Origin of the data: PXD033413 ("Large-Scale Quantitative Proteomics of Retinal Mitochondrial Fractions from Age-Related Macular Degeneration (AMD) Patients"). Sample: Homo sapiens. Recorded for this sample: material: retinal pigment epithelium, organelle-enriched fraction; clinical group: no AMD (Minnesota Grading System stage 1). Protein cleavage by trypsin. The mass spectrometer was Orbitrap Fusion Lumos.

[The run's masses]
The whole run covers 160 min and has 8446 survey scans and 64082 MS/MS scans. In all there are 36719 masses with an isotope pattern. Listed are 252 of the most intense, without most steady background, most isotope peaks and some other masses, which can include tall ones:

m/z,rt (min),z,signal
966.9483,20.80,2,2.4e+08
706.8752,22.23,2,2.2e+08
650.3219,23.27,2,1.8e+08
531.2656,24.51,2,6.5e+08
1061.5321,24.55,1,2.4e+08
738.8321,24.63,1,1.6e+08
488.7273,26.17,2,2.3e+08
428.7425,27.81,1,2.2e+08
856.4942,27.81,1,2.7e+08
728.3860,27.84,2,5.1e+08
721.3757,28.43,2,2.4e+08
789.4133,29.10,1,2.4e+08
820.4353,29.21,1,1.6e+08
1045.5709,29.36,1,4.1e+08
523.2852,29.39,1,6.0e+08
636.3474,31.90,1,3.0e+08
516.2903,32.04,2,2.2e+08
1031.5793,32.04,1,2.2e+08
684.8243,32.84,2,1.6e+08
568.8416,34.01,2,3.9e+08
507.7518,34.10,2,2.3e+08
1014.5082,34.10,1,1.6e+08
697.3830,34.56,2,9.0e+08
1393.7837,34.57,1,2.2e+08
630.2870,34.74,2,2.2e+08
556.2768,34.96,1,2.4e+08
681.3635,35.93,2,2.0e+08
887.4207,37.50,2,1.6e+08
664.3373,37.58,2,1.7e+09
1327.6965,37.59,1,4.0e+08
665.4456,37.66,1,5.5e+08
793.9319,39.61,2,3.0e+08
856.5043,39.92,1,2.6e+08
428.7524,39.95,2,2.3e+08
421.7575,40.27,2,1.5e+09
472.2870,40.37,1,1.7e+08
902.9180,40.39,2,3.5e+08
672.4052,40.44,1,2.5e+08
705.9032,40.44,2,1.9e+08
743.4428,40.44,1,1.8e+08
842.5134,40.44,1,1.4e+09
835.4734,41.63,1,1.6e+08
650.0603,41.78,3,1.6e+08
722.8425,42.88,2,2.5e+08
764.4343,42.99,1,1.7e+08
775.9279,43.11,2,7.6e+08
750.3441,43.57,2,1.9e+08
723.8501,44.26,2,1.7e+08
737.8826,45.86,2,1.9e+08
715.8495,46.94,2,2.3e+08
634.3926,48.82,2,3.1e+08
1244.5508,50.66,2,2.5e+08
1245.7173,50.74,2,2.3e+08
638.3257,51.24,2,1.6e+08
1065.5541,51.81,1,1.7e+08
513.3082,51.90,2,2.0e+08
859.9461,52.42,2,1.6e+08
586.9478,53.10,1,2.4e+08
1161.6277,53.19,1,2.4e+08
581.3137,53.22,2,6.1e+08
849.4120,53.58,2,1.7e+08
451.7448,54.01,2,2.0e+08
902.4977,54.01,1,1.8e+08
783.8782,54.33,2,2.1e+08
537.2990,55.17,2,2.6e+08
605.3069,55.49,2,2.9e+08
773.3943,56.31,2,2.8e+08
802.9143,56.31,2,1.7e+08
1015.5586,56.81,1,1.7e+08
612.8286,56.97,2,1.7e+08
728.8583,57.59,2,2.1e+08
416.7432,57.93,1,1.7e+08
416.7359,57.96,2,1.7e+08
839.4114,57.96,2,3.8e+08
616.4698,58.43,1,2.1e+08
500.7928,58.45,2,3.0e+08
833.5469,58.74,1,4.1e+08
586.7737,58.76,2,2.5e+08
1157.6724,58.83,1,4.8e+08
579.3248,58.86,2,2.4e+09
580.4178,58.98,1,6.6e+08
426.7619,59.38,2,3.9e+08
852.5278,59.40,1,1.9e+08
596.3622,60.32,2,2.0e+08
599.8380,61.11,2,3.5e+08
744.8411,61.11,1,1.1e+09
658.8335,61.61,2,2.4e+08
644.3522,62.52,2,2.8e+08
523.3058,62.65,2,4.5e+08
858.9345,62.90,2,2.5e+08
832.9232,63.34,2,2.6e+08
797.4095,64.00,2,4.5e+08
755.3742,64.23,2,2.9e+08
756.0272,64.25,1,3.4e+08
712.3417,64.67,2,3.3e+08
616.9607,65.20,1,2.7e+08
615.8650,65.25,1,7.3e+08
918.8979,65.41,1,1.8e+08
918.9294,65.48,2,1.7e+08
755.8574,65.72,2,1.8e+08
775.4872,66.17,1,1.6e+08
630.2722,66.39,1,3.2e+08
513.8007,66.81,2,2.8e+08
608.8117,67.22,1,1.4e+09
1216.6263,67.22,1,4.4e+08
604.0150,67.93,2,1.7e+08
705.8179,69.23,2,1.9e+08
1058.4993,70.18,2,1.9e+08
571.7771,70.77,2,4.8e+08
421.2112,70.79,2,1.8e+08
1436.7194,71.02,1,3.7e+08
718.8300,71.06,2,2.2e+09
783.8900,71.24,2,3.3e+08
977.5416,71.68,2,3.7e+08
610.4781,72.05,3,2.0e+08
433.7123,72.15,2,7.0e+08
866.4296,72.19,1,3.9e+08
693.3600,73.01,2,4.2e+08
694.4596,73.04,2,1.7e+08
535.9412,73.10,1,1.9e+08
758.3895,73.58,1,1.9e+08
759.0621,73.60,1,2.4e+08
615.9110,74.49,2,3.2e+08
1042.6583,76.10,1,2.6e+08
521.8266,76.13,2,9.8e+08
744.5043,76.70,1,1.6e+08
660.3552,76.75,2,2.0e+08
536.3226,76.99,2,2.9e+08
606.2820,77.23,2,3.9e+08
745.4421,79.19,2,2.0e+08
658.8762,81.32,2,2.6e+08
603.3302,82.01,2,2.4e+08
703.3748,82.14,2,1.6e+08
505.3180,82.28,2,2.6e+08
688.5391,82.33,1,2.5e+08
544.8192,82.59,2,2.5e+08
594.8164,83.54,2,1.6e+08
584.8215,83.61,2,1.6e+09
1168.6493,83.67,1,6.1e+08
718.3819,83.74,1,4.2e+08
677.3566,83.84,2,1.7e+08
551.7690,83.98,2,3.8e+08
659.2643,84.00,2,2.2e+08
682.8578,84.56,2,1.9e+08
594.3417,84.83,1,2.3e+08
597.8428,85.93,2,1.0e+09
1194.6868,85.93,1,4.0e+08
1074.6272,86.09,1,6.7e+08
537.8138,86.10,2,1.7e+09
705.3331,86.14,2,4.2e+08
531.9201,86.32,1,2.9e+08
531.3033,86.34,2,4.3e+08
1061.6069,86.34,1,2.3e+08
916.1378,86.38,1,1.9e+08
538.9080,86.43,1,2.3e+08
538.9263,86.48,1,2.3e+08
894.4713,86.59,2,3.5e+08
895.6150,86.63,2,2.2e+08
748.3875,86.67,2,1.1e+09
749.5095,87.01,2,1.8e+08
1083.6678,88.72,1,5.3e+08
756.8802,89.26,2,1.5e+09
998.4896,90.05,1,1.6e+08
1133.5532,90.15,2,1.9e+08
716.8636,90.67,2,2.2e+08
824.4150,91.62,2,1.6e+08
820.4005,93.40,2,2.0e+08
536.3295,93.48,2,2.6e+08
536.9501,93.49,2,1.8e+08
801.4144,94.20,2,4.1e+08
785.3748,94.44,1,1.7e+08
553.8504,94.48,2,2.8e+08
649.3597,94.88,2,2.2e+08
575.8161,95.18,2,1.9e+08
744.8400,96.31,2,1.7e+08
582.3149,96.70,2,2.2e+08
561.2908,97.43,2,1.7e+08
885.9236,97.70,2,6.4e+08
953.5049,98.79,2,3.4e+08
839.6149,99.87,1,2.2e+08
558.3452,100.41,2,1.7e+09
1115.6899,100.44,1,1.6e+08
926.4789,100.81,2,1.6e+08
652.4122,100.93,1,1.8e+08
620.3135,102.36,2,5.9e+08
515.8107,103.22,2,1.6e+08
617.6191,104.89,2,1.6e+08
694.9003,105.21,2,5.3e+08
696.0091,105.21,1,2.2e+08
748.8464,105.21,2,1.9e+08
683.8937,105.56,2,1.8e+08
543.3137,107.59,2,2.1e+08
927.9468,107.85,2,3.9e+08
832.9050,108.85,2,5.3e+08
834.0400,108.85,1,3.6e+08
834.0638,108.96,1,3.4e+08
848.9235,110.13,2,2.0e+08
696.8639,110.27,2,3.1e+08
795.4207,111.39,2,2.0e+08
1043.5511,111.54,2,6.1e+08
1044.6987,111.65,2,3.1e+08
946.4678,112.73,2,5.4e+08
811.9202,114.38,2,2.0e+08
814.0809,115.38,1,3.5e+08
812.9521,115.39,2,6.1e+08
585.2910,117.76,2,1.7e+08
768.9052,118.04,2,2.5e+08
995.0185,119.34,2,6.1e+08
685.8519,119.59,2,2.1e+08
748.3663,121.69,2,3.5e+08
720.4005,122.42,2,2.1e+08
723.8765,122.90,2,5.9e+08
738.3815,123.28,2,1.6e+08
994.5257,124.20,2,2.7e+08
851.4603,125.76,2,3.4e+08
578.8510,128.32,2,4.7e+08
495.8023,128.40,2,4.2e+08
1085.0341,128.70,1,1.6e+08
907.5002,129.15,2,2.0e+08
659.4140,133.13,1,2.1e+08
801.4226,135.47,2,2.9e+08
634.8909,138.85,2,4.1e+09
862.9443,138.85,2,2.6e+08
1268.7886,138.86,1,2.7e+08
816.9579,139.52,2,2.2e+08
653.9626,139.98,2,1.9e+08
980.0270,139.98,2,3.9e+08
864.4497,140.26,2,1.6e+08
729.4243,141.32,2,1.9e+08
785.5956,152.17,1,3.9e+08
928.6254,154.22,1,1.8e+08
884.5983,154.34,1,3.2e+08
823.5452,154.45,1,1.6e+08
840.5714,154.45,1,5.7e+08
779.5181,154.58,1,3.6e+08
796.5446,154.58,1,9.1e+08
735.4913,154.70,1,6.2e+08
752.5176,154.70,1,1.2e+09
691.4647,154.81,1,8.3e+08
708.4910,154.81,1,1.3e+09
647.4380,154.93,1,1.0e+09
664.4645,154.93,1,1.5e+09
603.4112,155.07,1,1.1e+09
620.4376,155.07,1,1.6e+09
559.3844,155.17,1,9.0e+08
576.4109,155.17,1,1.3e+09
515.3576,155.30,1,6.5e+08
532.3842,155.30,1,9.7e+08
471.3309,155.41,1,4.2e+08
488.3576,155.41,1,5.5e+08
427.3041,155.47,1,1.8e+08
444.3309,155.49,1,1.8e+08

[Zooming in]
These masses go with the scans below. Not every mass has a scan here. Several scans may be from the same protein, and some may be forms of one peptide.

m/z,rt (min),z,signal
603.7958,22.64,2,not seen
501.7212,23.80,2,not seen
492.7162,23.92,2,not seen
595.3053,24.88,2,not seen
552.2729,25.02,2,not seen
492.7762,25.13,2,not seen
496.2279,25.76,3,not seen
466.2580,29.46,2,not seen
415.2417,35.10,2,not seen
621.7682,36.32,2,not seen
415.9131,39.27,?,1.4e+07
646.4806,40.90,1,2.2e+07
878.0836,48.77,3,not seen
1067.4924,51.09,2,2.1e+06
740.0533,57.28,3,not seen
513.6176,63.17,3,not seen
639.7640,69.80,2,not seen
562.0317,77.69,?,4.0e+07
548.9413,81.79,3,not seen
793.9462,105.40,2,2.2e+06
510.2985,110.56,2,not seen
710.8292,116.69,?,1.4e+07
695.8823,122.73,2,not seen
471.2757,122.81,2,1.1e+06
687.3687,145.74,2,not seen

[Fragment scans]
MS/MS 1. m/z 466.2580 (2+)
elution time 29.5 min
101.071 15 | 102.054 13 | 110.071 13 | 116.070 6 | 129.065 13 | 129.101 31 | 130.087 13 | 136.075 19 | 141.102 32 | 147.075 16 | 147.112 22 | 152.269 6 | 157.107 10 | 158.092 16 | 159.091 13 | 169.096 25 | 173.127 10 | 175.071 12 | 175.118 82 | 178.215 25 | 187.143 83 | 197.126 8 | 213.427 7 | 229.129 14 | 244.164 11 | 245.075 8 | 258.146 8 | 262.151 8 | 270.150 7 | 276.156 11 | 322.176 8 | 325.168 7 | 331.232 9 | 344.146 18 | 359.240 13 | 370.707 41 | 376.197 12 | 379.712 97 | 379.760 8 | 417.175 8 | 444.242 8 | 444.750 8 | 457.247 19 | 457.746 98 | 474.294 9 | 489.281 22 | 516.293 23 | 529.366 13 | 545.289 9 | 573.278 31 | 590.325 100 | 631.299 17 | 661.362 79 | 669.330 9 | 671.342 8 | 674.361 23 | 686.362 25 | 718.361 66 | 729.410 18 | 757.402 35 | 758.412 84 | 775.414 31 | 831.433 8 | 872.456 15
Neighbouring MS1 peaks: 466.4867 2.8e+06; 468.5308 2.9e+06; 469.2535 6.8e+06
Ranking:
1) RTWELAR | 0.99
Source protein: Proline dehydrogenase 1, mitochondrial (PRODH, O43272)
Ions assigned:
102.05  imm E
157.11  y1-H2O
158.09  y1-NH3
159.09  imm W
175.12  y1
229.13  y2-NH3
359.24  y3
417.18  int(TWE)
444.24  b3
457.25  prec-H2O^2+
457.75  prec-NH3^2+
573.28  b4
669.33  b5-NH3
674.36  y5
686.36  b5
729.41  a6
757.40  b6
775.41  y6

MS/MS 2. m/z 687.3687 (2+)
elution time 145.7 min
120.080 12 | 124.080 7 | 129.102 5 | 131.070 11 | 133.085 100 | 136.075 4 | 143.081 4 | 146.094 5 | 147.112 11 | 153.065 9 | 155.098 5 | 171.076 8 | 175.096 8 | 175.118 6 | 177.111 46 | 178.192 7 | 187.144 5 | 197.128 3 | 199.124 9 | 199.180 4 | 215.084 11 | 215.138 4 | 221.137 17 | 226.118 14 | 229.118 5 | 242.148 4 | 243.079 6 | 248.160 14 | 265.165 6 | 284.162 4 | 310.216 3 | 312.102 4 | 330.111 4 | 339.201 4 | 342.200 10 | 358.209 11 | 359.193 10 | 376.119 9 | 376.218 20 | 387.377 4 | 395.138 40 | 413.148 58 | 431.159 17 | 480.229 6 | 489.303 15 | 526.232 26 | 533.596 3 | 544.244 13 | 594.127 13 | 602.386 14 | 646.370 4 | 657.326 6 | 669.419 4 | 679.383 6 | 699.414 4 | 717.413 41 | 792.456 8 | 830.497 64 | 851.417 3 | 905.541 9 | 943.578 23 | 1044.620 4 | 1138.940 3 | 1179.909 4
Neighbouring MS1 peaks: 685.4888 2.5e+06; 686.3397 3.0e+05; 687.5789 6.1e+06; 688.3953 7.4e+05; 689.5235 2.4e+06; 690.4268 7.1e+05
Ranking:
1) C[Pyro-carbamidomethyl]VSTLLDLIQTK | 0.75
2) something unlisted | 0.25
Source protein: AP-1 complex subunit beta-1 (AP1B1, Q10567) (or a close relative), if the peptide is right
Ions assigned:
129.10  y1-H2O
147.11  y1
187.14  int(TL-CO)
197.13  int(TL-H2O)
215.08  a2
215.14  int(TL)
229.12  int(LD)
242.15  int(IQ)
243.08  b2
248.16  y2
312.10  b3-H2O
330.11  b3
342.20  int(LLD)
358.21  y3-H2O
359.19  y3-NH3
376.22  y3
413.15  b4-H2O
431.16  b4
489.30  y4
526.23  b5-H2O
544.24  b5
602.39  y5
657.33  b6
717.41  y6
830.50  y7
943.58  y8
1044.62  y9

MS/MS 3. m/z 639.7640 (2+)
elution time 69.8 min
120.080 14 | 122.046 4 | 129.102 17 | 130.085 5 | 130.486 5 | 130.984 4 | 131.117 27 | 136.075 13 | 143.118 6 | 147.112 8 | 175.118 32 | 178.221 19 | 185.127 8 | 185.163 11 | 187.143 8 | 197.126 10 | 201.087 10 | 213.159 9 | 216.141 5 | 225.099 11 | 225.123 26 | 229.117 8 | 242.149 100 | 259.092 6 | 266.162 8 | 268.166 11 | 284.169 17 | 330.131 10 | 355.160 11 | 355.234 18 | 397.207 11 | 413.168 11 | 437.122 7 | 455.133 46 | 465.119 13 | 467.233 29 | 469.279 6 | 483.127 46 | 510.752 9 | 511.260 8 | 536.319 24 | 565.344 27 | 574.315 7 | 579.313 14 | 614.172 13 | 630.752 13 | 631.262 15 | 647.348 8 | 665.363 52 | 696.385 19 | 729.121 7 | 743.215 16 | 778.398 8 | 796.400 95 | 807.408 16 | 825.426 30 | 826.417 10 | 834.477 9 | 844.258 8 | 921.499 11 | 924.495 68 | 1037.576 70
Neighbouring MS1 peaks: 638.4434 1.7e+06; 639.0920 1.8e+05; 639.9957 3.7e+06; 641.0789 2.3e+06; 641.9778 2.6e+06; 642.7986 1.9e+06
Ranking:
1) C[Pyro-carbamidomethyl]DSHMETFLR | 0.75
2) something unlisted | 0.25
Source protein: Proline dehydrogenase 1, mitochondrial (PRODH, O43272), if the peptide is right
Ions assigned:
120.08  imm F
175.12  y1
455.13  a4
465.12  b4-H2O
467.23  y7^2+
483.13  b4
510.75  y8^2+
536.32  y4
614.17  b5
630.75  prec-H2O^2+
631.26  prec-NH3^2+
647.35  y5-H2O
665.36  y5
743.22  b6
778.40  y6-H2O
796.40  y6
844.26  b7

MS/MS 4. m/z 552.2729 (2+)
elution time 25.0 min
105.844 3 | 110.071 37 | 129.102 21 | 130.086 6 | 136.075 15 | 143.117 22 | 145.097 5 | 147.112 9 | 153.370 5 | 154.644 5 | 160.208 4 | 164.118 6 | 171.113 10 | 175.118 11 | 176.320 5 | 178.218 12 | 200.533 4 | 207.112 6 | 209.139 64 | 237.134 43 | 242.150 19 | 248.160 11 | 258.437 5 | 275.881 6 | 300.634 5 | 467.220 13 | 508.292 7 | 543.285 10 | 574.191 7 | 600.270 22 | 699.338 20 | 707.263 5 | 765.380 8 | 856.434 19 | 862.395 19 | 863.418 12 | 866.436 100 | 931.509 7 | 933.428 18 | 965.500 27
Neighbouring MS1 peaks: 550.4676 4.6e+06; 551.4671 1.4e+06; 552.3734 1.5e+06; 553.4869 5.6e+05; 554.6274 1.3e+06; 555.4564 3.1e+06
Ranking:
1) GLAYVC[Carbamidomethyl]HQR | 0.99
Source protein: Glutamine--tRNA ligase (QARS1, P47897)
Ions assigned:
110.07  imm H
136.08  imm Y
143.12  a2
171.11  b2
175.12  y1
242.15  b3
300.63  y4^2+
467.22  y7^2+
600.27  y4
699.34  y5
862.40  y6
933.43  y7

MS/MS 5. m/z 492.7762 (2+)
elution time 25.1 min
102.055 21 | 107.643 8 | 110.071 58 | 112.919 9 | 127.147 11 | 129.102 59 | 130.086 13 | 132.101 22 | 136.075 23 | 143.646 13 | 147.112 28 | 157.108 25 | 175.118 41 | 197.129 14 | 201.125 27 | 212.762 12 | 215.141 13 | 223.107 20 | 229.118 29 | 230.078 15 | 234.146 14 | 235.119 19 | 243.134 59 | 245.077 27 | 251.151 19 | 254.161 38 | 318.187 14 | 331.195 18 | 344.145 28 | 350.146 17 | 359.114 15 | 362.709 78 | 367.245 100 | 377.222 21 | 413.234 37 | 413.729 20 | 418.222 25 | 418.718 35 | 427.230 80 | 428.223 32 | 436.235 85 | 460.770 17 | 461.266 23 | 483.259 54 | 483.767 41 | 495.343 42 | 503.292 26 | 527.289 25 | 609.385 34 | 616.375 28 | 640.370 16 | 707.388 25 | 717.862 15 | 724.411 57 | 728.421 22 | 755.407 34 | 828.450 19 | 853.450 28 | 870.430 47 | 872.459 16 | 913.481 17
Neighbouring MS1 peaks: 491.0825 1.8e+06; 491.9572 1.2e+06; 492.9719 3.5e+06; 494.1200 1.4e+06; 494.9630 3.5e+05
Ranking:
1) RPLKNDEL | 0.99
Source protein: Hypoxia up-regulated protein 1 (HYOU1, Q9Y4L1)
Ions assigned:
102.06  imm E
132.10  y1
243.13  y2-H2O
254.16  b2
362.71  b6^2+
367.25  b3
418.22  b7-H2O^2+
418.72  b7-NH3^2+
427.23  b7^2+
483.77  prec-H2O^2+
495.34  b4
609.39  b5
707.39  b6-NH3
724.41  b6
828.45  y7
853.45  b7

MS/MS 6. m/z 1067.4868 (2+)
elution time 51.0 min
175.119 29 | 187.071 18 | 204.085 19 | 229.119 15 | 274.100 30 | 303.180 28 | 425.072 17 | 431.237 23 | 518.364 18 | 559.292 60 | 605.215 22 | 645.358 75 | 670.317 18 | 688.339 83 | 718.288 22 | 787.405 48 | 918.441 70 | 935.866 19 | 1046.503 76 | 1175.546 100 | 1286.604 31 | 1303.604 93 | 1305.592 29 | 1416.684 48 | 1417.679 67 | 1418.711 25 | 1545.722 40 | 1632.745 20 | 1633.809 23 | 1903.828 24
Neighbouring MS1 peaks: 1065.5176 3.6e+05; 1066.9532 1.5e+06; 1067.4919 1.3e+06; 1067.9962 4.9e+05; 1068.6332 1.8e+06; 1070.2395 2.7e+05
Ranking:
1) LDGESSELQEQMVEQQQR | 0.99
Source protein: Myosin-14 (MYH14, Q7Z406)
Ions assigned:
175.12  y1
187.07  int(GE)
229.12  b2
274.10  int(GES)
303.18  y2
431.24  y3
559.29  y4
670.32  y5-H2O
688.34  y5
718.29  b7
787.41  y6
918.44  y7
1046.50  y8
1175.55  y9
1303.60  y10
1416.68  y11
1417.68  y11 iso1
1545.72  y12
1632.75  y13

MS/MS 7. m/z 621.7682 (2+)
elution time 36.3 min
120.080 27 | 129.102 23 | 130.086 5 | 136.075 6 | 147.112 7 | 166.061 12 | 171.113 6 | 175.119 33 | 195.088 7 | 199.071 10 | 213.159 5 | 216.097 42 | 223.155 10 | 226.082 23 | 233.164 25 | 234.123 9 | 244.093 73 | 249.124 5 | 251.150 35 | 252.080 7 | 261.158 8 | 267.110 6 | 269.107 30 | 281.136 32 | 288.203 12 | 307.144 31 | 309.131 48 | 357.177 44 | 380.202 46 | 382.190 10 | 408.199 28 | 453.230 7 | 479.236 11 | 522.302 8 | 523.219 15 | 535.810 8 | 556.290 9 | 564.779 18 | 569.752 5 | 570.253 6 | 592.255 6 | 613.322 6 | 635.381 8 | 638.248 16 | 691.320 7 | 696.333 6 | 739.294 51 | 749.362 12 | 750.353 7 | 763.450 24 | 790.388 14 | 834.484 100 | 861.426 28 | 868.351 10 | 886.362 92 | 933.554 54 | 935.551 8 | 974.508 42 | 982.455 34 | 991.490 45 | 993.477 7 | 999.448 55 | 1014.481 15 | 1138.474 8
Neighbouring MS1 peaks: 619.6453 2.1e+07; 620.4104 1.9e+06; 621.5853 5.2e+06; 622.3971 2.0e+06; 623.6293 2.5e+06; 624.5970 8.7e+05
Ranking:
1) NELFTDSEC[Carbamidomethyl]K | 0.99
Source protein: Malonyl-CoA decarboxylase, mitochondrial (MLYCD, O95822)
Ions assigned:
120.08  imm F
129.10  y1-H2O
130.09  y1-NH3
147.11  y1
216.10  a2
226.08  b2-H2O
244.09  b2
307.14  y2
357.18  b3
523.22  y4
638.25  y5
739.29  y6
868.35  y7-H2O
886.36  y7
999.45  y8

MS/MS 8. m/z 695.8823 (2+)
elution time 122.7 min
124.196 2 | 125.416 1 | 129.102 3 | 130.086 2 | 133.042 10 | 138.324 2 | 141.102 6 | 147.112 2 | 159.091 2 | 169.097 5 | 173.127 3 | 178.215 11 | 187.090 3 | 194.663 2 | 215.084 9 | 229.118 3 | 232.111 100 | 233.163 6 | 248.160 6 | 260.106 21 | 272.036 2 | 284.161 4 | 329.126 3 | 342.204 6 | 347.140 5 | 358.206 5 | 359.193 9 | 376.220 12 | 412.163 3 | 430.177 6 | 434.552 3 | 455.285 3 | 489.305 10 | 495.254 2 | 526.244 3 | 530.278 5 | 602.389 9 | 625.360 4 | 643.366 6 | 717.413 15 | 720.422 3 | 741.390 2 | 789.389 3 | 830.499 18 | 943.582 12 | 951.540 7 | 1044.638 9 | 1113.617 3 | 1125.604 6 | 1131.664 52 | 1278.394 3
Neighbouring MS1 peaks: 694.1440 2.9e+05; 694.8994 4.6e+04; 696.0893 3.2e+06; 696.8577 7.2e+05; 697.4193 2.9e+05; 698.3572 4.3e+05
Ranking:
1) C[Carbamidomethyl]VSTLLDLIQTK | 0.99
Source protein: AP-1 complex subunit beta-1 (AP1B1, Q10567) (or a close relative)
Ions assigned:
129.10  y1-H2O
130.09  y1-NH3
133.04  a1
147.11  y1
229.12  int(LD)
232.11  a2
248.16  y2
260.11  b2
329.13  b3-H2O
342.20  int(LLD)
347.14  b3
358.21  y3-H2O
359.19  y3-NH3
376.22  y3
430.18  b4-H2O
455.29  int(LLDL)
489.31  y4
602.39  y5
717.41  y6
789.39  b7
830.50  y7
943.58  y8
1044.64  y9
1125.60  b10-H2O
1131.66  y10

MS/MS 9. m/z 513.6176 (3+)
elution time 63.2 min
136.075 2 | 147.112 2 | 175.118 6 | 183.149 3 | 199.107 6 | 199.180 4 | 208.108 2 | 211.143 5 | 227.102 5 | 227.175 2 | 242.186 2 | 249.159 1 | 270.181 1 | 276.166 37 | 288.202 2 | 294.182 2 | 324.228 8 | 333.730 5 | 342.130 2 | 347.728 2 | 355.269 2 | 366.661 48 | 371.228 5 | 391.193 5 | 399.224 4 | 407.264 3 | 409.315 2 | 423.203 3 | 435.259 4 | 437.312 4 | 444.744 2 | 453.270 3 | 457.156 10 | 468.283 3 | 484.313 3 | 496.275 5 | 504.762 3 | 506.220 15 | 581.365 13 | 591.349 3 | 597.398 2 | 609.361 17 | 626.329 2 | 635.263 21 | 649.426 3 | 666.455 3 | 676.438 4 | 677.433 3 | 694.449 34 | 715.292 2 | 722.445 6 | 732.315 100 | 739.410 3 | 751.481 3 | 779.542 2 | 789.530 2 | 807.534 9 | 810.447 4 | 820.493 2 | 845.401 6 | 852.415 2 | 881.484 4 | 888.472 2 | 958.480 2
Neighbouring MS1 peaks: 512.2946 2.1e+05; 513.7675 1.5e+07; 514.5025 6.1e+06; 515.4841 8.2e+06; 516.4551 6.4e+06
Ranking:
1) IKEPLLLPEDDTR | 0.99
Source protein: Cadherin-3 (CDH3, P22223)
Ions assigned:
175.12  y1
183.15  int(PL-CO)
199.11  int(EP-CO)
199.18  int(LL-CO)
211.14  int(PL)
227.10  int(EP)
227.18  int(LL)
242.19  b2
276.17  y2
324.23  int(PLL)
342.13  int(PED)
347.73  b6^2+
366.66  y6^2+
371.23  b3
391.19  y3
423.20  y7^2+
437.31  int(PLLL)
453.27  int(EPLL)
457.16  int(PEDD)
468.28  b4
506.22  y4
581.37  b5
635.26  y5
666.46  a6
676.44  b6-H2O
694.45  b6
715.29  y6-NH3
732.32  y6
779.54  a7
789.53  b7-H2O
807.53  b7
845.40  y7
958.48  y8

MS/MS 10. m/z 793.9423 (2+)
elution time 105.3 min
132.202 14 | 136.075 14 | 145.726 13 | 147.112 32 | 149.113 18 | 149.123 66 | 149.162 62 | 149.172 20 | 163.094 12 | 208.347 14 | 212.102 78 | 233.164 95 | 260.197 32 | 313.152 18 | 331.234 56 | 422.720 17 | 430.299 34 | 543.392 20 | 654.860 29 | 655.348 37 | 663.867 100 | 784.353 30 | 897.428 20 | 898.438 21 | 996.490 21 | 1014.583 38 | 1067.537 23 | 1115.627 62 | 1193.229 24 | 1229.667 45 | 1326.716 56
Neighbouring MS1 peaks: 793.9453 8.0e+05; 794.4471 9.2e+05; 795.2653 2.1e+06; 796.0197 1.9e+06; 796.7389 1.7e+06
Ranking:
1) FIPNTDDQIIVALK | 0.99
Source protein: Soluble calcium-activated nucleotidase 1 (CANT1, Q8WVQ1)
Ions assigned:
147.11  y1
212.10  int(PN)
233.16  a2
260.20  y2
313.15  int(PNT)
331.23  y3
430.30  y4
543.39  y5
654.86  y12-H2O^2+
655.35  y12-NH3^2+
663.87  y12^2+
1014.58  y9
1115.63  y10
1229.67  y11
1326.72  y12

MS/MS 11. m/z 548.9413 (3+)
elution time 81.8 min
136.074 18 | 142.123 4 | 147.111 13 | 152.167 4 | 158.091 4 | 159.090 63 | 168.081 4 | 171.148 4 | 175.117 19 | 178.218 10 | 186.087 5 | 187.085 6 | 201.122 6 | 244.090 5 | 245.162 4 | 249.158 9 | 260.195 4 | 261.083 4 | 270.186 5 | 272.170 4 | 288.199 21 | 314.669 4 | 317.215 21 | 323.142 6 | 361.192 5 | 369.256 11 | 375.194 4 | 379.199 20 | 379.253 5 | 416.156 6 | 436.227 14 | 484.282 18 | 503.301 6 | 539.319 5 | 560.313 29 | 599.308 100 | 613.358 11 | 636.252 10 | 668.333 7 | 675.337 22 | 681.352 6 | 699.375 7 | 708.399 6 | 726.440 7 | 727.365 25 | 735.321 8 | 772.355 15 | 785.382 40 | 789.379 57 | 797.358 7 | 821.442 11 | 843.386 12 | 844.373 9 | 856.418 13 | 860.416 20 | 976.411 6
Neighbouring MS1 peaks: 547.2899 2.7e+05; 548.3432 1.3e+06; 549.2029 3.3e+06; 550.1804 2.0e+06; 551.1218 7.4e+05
Ranking:
1) RIVDDWANDGWGLK | 0.99
Source protein: Calnexin (CANX, P27824)
Ions assigned:
147.11  y1
158.09  int(AN-CO)
159.09  imm W
186.09  int(AN)
260.20  y2
270.19  b2
317.22  y3
369.26  b3
484.28  b4
560.31  y5
599.31  b5
675.34  y6
772.36  y7-NH3
785.38  b6
789.38  y7
843.39  y8-NH3
856.42  b7
860.42  y8

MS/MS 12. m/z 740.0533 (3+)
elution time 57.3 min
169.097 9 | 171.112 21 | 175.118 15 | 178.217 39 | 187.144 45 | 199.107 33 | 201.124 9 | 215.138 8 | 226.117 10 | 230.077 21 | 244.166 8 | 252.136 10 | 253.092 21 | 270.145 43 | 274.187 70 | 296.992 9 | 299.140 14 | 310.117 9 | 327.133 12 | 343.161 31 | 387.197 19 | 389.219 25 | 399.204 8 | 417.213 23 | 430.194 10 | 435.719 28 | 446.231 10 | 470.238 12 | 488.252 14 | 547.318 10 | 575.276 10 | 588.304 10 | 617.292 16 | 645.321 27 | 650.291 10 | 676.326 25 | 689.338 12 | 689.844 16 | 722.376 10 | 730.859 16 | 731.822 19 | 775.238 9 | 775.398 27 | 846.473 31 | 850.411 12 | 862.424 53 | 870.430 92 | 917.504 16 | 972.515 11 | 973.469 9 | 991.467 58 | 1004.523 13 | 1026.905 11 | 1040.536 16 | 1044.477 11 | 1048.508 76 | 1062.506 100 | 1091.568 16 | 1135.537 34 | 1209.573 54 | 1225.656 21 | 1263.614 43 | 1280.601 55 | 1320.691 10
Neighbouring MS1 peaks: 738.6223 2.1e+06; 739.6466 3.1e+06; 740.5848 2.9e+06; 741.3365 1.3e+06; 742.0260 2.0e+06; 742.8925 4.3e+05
Ranking:
1) YYNKPLLGQTGLPQGPSEQK | 0.90
Source protein: Cadherin EGF LAG seven-pass G-type receptor 2 (CELSR2, Q9HCU4)
Ions assigned:
299.14  a2
327.13  b2
387.20  y7^2+
435.72  y8^2+
588.30  y5
645.32  y6
870.43  y8
972.52  b18^2+
1040.54  y10
Probable co-eluting peptide: NDLSPTTVMSEGAR, 2+, precursor 739.35. Ions: y1 175.12, b2 230.08, b3 343.16, b4 430.19, y6 650.29, y8 850.41, y10 1048.51, y11 1135.54

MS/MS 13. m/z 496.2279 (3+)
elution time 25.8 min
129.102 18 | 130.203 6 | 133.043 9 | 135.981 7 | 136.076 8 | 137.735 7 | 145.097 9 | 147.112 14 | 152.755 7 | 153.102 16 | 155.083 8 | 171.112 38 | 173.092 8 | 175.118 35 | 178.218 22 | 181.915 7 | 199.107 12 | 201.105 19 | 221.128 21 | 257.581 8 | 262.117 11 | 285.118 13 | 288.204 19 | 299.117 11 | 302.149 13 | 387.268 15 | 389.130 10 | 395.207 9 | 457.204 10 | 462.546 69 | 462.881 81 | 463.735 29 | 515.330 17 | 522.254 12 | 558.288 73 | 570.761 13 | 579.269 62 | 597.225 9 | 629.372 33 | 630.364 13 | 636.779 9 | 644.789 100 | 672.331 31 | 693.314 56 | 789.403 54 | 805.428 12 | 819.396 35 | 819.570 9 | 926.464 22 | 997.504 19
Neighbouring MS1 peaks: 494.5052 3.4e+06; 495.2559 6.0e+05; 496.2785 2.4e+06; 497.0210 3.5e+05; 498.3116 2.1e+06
Ranking:
1) TPMC[Carbamidomethyl]AHC[Carbamidomethyl]NQVIR | 0.99
Source protein: PDZ and LIM domain protein 5 (PDLIM5, Q96HC4)
Ions assigned:
133.04  imm C(cam)
171.11  a2
175.12  y1
199.11  b2
288.20  y2
302.15  a3
387.27  y3
389.13  int(PMC[Carbamidomethyl])
395.21  y6^2+
462.55  y11^3+
462.88  y11^3+ iso1
463.74  y7^2+
515.33  y4
570.76  y9-NH3^2+
579.27  y9^2+
597.23  int(PMC[Carbamidomethyl]AH)
629.37  y5
644.79  y10^2+
693.31  y11^2+
789.40  y6
926.46  y7
997.50  y8

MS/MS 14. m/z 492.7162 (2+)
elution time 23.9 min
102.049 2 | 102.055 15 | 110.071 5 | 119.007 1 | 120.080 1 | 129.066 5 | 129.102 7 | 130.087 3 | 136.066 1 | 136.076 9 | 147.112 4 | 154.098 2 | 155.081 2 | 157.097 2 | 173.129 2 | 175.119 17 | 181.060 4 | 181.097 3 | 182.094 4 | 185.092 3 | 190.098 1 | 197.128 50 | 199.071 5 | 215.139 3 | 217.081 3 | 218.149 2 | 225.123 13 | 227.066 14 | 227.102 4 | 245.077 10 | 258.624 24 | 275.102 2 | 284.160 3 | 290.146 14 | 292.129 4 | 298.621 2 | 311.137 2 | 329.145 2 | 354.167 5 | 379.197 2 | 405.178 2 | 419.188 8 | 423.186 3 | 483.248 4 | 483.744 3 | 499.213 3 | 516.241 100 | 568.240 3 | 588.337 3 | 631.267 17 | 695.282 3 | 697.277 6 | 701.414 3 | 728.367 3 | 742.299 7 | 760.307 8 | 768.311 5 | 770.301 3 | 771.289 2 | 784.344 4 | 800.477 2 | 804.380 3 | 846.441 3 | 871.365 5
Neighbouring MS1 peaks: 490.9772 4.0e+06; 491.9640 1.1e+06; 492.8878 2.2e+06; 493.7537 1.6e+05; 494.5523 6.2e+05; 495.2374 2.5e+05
Ranking:
1) [Glu->pyro-Glu]-EIEDPEDR | 0.75
2) something unlisted | 0.25
Source protein: Calnexin (CANX, P27824), if the peptide is right
Ions assigned:
102.06  imm E
175.12  y1
197.13  a2
217.08  int(ED-CO)
225.12  b2
227.07  int(ED-H2O)
227.10  int(PE)
245.08  int(ED)
258.62  y4^2+
290.15  y2
354.17  b3
419.19  y3
499.21  y4-NH3
516.24  y4
631.27  y5
695.28  b6
742.30  y6-H2O
760.31  y6

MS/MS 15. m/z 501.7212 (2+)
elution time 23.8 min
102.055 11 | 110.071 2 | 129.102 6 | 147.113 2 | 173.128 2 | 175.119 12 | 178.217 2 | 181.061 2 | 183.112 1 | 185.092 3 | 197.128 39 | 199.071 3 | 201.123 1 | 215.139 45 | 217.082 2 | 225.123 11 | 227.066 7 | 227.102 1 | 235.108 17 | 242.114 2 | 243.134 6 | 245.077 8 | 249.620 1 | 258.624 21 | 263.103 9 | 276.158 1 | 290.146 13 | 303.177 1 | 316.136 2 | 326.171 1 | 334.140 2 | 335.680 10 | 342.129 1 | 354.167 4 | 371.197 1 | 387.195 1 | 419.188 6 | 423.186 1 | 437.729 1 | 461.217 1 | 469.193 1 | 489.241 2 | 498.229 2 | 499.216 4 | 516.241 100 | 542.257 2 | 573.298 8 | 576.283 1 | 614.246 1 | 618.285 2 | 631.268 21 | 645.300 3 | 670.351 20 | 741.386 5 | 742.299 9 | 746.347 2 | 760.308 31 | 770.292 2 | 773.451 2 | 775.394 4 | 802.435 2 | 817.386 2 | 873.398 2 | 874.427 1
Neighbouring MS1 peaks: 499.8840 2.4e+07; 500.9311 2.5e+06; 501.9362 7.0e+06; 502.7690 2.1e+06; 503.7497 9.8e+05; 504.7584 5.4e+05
Ranking:
1) EIEDPEDR | 0.99
Source protein: Calnexin (CANX, P27824)
Ions assigned:
102.06  a1
175.12  y1
215.14  a2
217.08  int(ED-CO)
225.12  b2-H2O
227.07  int(ED-H2O)
227.10  int(PE)
243.13  b2
245.08  int(ED)
249.62  y4-H2O^2+
258.62  y4^2+
290.15  y2
316.14  y5^2+
342.13  int(EDP)
354.17  b3-H2O
419.19  y3
469.19  b4-H2O
498.23  y4-H2O
499.22  y4-NH3
516.24  y4
614.25  y5-NH3
631.27  y5
742.30  y6-H2O
760.31  y6
873.40  y7

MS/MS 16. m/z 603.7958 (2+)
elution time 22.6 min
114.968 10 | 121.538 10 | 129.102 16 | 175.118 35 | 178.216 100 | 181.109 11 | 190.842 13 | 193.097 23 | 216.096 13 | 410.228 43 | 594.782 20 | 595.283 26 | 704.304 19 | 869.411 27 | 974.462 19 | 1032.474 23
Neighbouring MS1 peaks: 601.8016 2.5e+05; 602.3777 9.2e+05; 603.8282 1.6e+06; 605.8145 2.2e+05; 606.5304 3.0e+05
Ranking: unassigned

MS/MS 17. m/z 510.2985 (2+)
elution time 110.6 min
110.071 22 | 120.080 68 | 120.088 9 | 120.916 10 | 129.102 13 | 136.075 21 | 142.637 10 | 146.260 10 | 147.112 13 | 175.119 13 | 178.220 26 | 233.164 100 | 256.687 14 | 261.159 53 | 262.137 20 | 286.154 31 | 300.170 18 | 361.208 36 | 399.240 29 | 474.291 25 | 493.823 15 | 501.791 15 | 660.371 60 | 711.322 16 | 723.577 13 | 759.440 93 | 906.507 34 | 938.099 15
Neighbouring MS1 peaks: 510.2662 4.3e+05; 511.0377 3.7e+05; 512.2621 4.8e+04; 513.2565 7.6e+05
Ranking:
1) LFVWIVDK | 0.99
Source protein: Unconventional myosin-VIIa (MYO7A, Q13402)
Ions assigned:
120.08  imm F
129.10  y1-H2O
147.11  y1
233.16  a2
261.16  b2
262.14  y2
286.15  int(VW)
300.17  int(WI)
361.21  y3
399.24  int(VWI)
474.29  y4
501.79  prec-NH3^2+
660.37  y5
759.44  y6
906.51  y7

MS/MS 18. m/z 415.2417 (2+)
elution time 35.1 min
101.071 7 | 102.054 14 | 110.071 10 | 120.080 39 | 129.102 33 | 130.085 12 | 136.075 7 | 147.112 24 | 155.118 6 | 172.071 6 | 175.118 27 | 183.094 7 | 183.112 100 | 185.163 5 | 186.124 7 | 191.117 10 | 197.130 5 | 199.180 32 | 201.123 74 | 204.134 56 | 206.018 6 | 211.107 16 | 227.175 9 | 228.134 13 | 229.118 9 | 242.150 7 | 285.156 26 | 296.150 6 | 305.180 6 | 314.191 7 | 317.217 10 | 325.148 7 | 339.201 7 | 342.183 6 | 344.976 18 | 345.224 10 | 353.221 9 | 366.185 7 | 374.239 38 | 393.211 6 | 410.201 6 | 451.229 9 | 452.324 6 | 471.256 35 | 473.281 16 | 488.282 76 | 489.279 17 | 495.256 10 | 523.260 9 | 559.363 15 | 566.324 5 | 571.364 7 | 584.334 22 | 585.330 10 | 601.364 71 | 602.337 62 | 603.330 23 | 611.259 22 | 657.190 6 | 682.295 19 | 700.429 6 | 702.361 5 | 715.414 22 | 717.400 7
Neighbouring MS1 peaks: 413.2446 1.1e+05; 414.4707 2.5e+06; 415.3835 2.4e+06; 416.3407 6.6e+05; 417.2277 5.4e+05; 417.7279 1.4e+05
Ranking:
1) EVLNGLGK | 0.99
Source protein: Amine oxidase [flavin-containing] A (MAOA, P21397)
Ions assigned:
102.05  a1
129.10  y1-H2O
130.09  y1-NH3
147.11  y1
186.12  y2-H2O
201.12  a2
204.13  y2
211.11  b2-H2O
228.13  int(GLG)
229.12  b2
285.16  int(LNG)
317.22  y3
374.24  y4
471.26  y5-NH3
488.28  y5
495.26  b5-H2O
584.33  y6-NH3
601.36  y6
700.43  y7

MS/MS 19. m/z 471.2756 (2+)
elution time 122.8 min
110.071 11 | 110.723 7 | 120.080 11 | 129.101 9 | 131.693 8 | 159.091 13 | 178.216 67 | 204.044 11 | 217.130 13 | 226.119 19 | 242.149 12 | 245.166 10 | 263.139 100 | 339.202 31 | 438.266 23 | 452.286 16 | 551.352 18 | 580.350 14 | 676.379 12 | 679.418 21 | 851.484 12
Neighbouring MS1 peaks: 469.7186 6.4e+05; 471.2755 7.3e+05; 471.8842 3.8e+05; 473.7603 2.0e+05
Ranking:
1) VPQILQPF | 0.60
2) something unlisted | 0.40
Source protein: Lathosterol oxidase (SC5D, O75845), if the peptide is right
Ions assigned:
120.08  imm F
263.14  y2
339.20  int(PQI)
438.27  b4
452.29  int(PQIL)
551.35  b5
679.42  b6

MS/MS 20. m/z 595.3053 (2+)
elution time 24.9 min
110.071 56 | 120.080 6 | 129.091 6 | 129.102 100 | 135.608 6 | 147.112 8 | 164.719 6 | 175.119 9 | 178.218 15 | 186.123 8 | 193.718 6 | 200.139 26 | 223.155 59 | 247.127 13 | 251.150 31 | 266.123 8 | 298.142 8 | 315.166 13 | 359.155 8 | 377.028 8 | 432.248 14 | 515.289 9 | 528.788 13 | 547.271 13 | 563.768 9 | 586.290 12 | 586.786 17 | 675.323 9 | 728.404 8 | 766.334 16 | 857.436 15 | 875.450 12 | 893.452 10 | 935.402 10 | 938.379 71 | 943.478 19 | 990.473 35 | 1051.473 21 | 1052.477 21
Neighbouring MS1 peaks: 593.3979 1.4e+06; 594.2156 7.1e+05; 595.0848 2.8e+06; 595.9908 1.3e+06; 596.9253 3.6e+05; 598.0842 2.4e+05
Ranking:
1) KADGALTQEEK | 0.60
2) something unlisted | 0.40
Source protein: ATP-binding cassette sub-family C member 3 (ABCC3, O15438), if the peptide is right
Ions assigned:
129.10  y1-H2O
147.11  y1
200.14  b2
298.14  b3-NH3
315.17  b3
586.79  prec-NH3^2+
857.44  y8-H2O
875.45  y8
990.47  y9

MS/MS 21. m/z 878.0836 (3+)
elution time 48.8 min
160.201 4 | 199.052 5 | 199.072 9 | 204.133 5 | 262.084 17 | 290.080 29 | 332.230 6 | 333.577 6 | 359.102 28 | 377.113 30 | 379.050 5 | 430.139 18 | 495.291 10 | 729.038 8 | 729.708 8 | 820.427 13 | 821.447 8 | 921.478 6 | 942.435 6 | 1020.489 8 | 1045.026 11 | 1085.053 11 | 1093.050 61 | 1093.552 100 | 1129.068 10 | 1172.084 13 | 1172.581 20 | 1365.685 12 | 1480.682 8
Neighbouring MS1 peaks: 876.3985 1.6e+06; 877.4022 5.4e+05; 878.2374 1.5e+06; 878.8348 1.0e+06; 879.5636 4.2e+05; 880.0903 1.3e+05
Ranking:
1) C[Carbamidomethyl]ESAPGC[Carbamidomethyl]GVWQRPVIDNPNYKGK | 0.90
Source protein: Calnexin (CANX, P27824)
Ions assigned:
204.13  y2
262.08  a2
290.08  b2
332.23  y3
359.10  b3-H2O
377.11  b3
430.14  b4-H2O
495.29  y4
820.43  y7
1093.05  y19^2+
1093.55  y19^2+ iso1
1172.08  y21^2+
1172.58  y21^2+ iso1

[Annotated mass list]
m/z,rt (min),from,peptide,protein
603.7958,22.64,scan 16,no label,-
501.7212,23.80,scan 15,EIEDPEDR,CANX
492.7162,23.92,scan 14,[Glu->pyro-Glu]-EIEDPEDR (uncertain),"CANX, if the peptide is right"
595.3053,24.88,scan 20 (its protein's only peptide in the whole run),KADGALTQEEK (uncertain),"ABCC3, if the peptide is right (rests on one peptide)"
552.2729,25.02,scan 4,GLAYVC[Carbamidomethyl]HQR,QARS1
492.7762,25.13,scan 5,RPLKNDEL,HYOU1
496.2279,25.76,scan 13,TPMC[Carbamidomethyl]AHC[Carbamidomethyl]NQVIR,PDLIM5
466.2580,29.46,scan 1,RTWELAR,PRODH
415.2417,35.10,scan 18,EVLNGLGK,MAOA
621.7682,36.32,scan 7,NELFTDSEC[Carbamidomethyl]K,MLYCD
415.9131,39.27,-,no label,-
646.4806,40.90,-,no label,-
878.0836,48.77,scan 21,C[Carbamidomethyl]ESAPGC[Carbamidomethyl]GVWQRPVIDNPNYKGK,CANX
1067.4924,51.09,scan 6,LDGESSELQEQMVEQQQR,MYH14
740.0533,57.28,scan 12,YYNKPLLGQTGLPQGPSEQK,CELSR2
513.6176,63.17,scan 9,IKEPLLLPEDDTR,CDH3
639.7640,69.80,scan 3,C[Pyro-carbamidomethyl]DSHMETFLR (uncertain),"PRODH, if the peptide is right"
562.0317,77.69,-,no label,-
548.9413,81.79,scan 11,RIVDDWANDGWGLK,CANX
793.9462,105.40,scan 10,FIPNTDDQIIVALK,CANT1
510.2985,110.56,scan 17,LFVWIVDK,MYO7A
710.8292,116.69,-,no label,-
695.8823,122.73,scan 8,C[Carbamidomethyl]VSTLLDLIQTK,AP1B1 (or a close relative)
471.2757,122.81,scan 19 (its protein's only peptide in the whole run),VPQILQPF (uncertain),"SC5D, if the peptide is right (rests on one peptide)"
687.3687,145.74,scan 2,C[Pyro-carbamidomethyl]VSTLLDLIQTK (uncertain),"AP1B1 (or a close relative), if the peptide is right"

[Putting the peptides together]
- Scans 11, 15 and 21: 3 peptides of Calnexin (CANX, P27824). These scans cover residues 275-282, 360-382 and 445-458 of its 592 residues. Scan 14 may belong here too.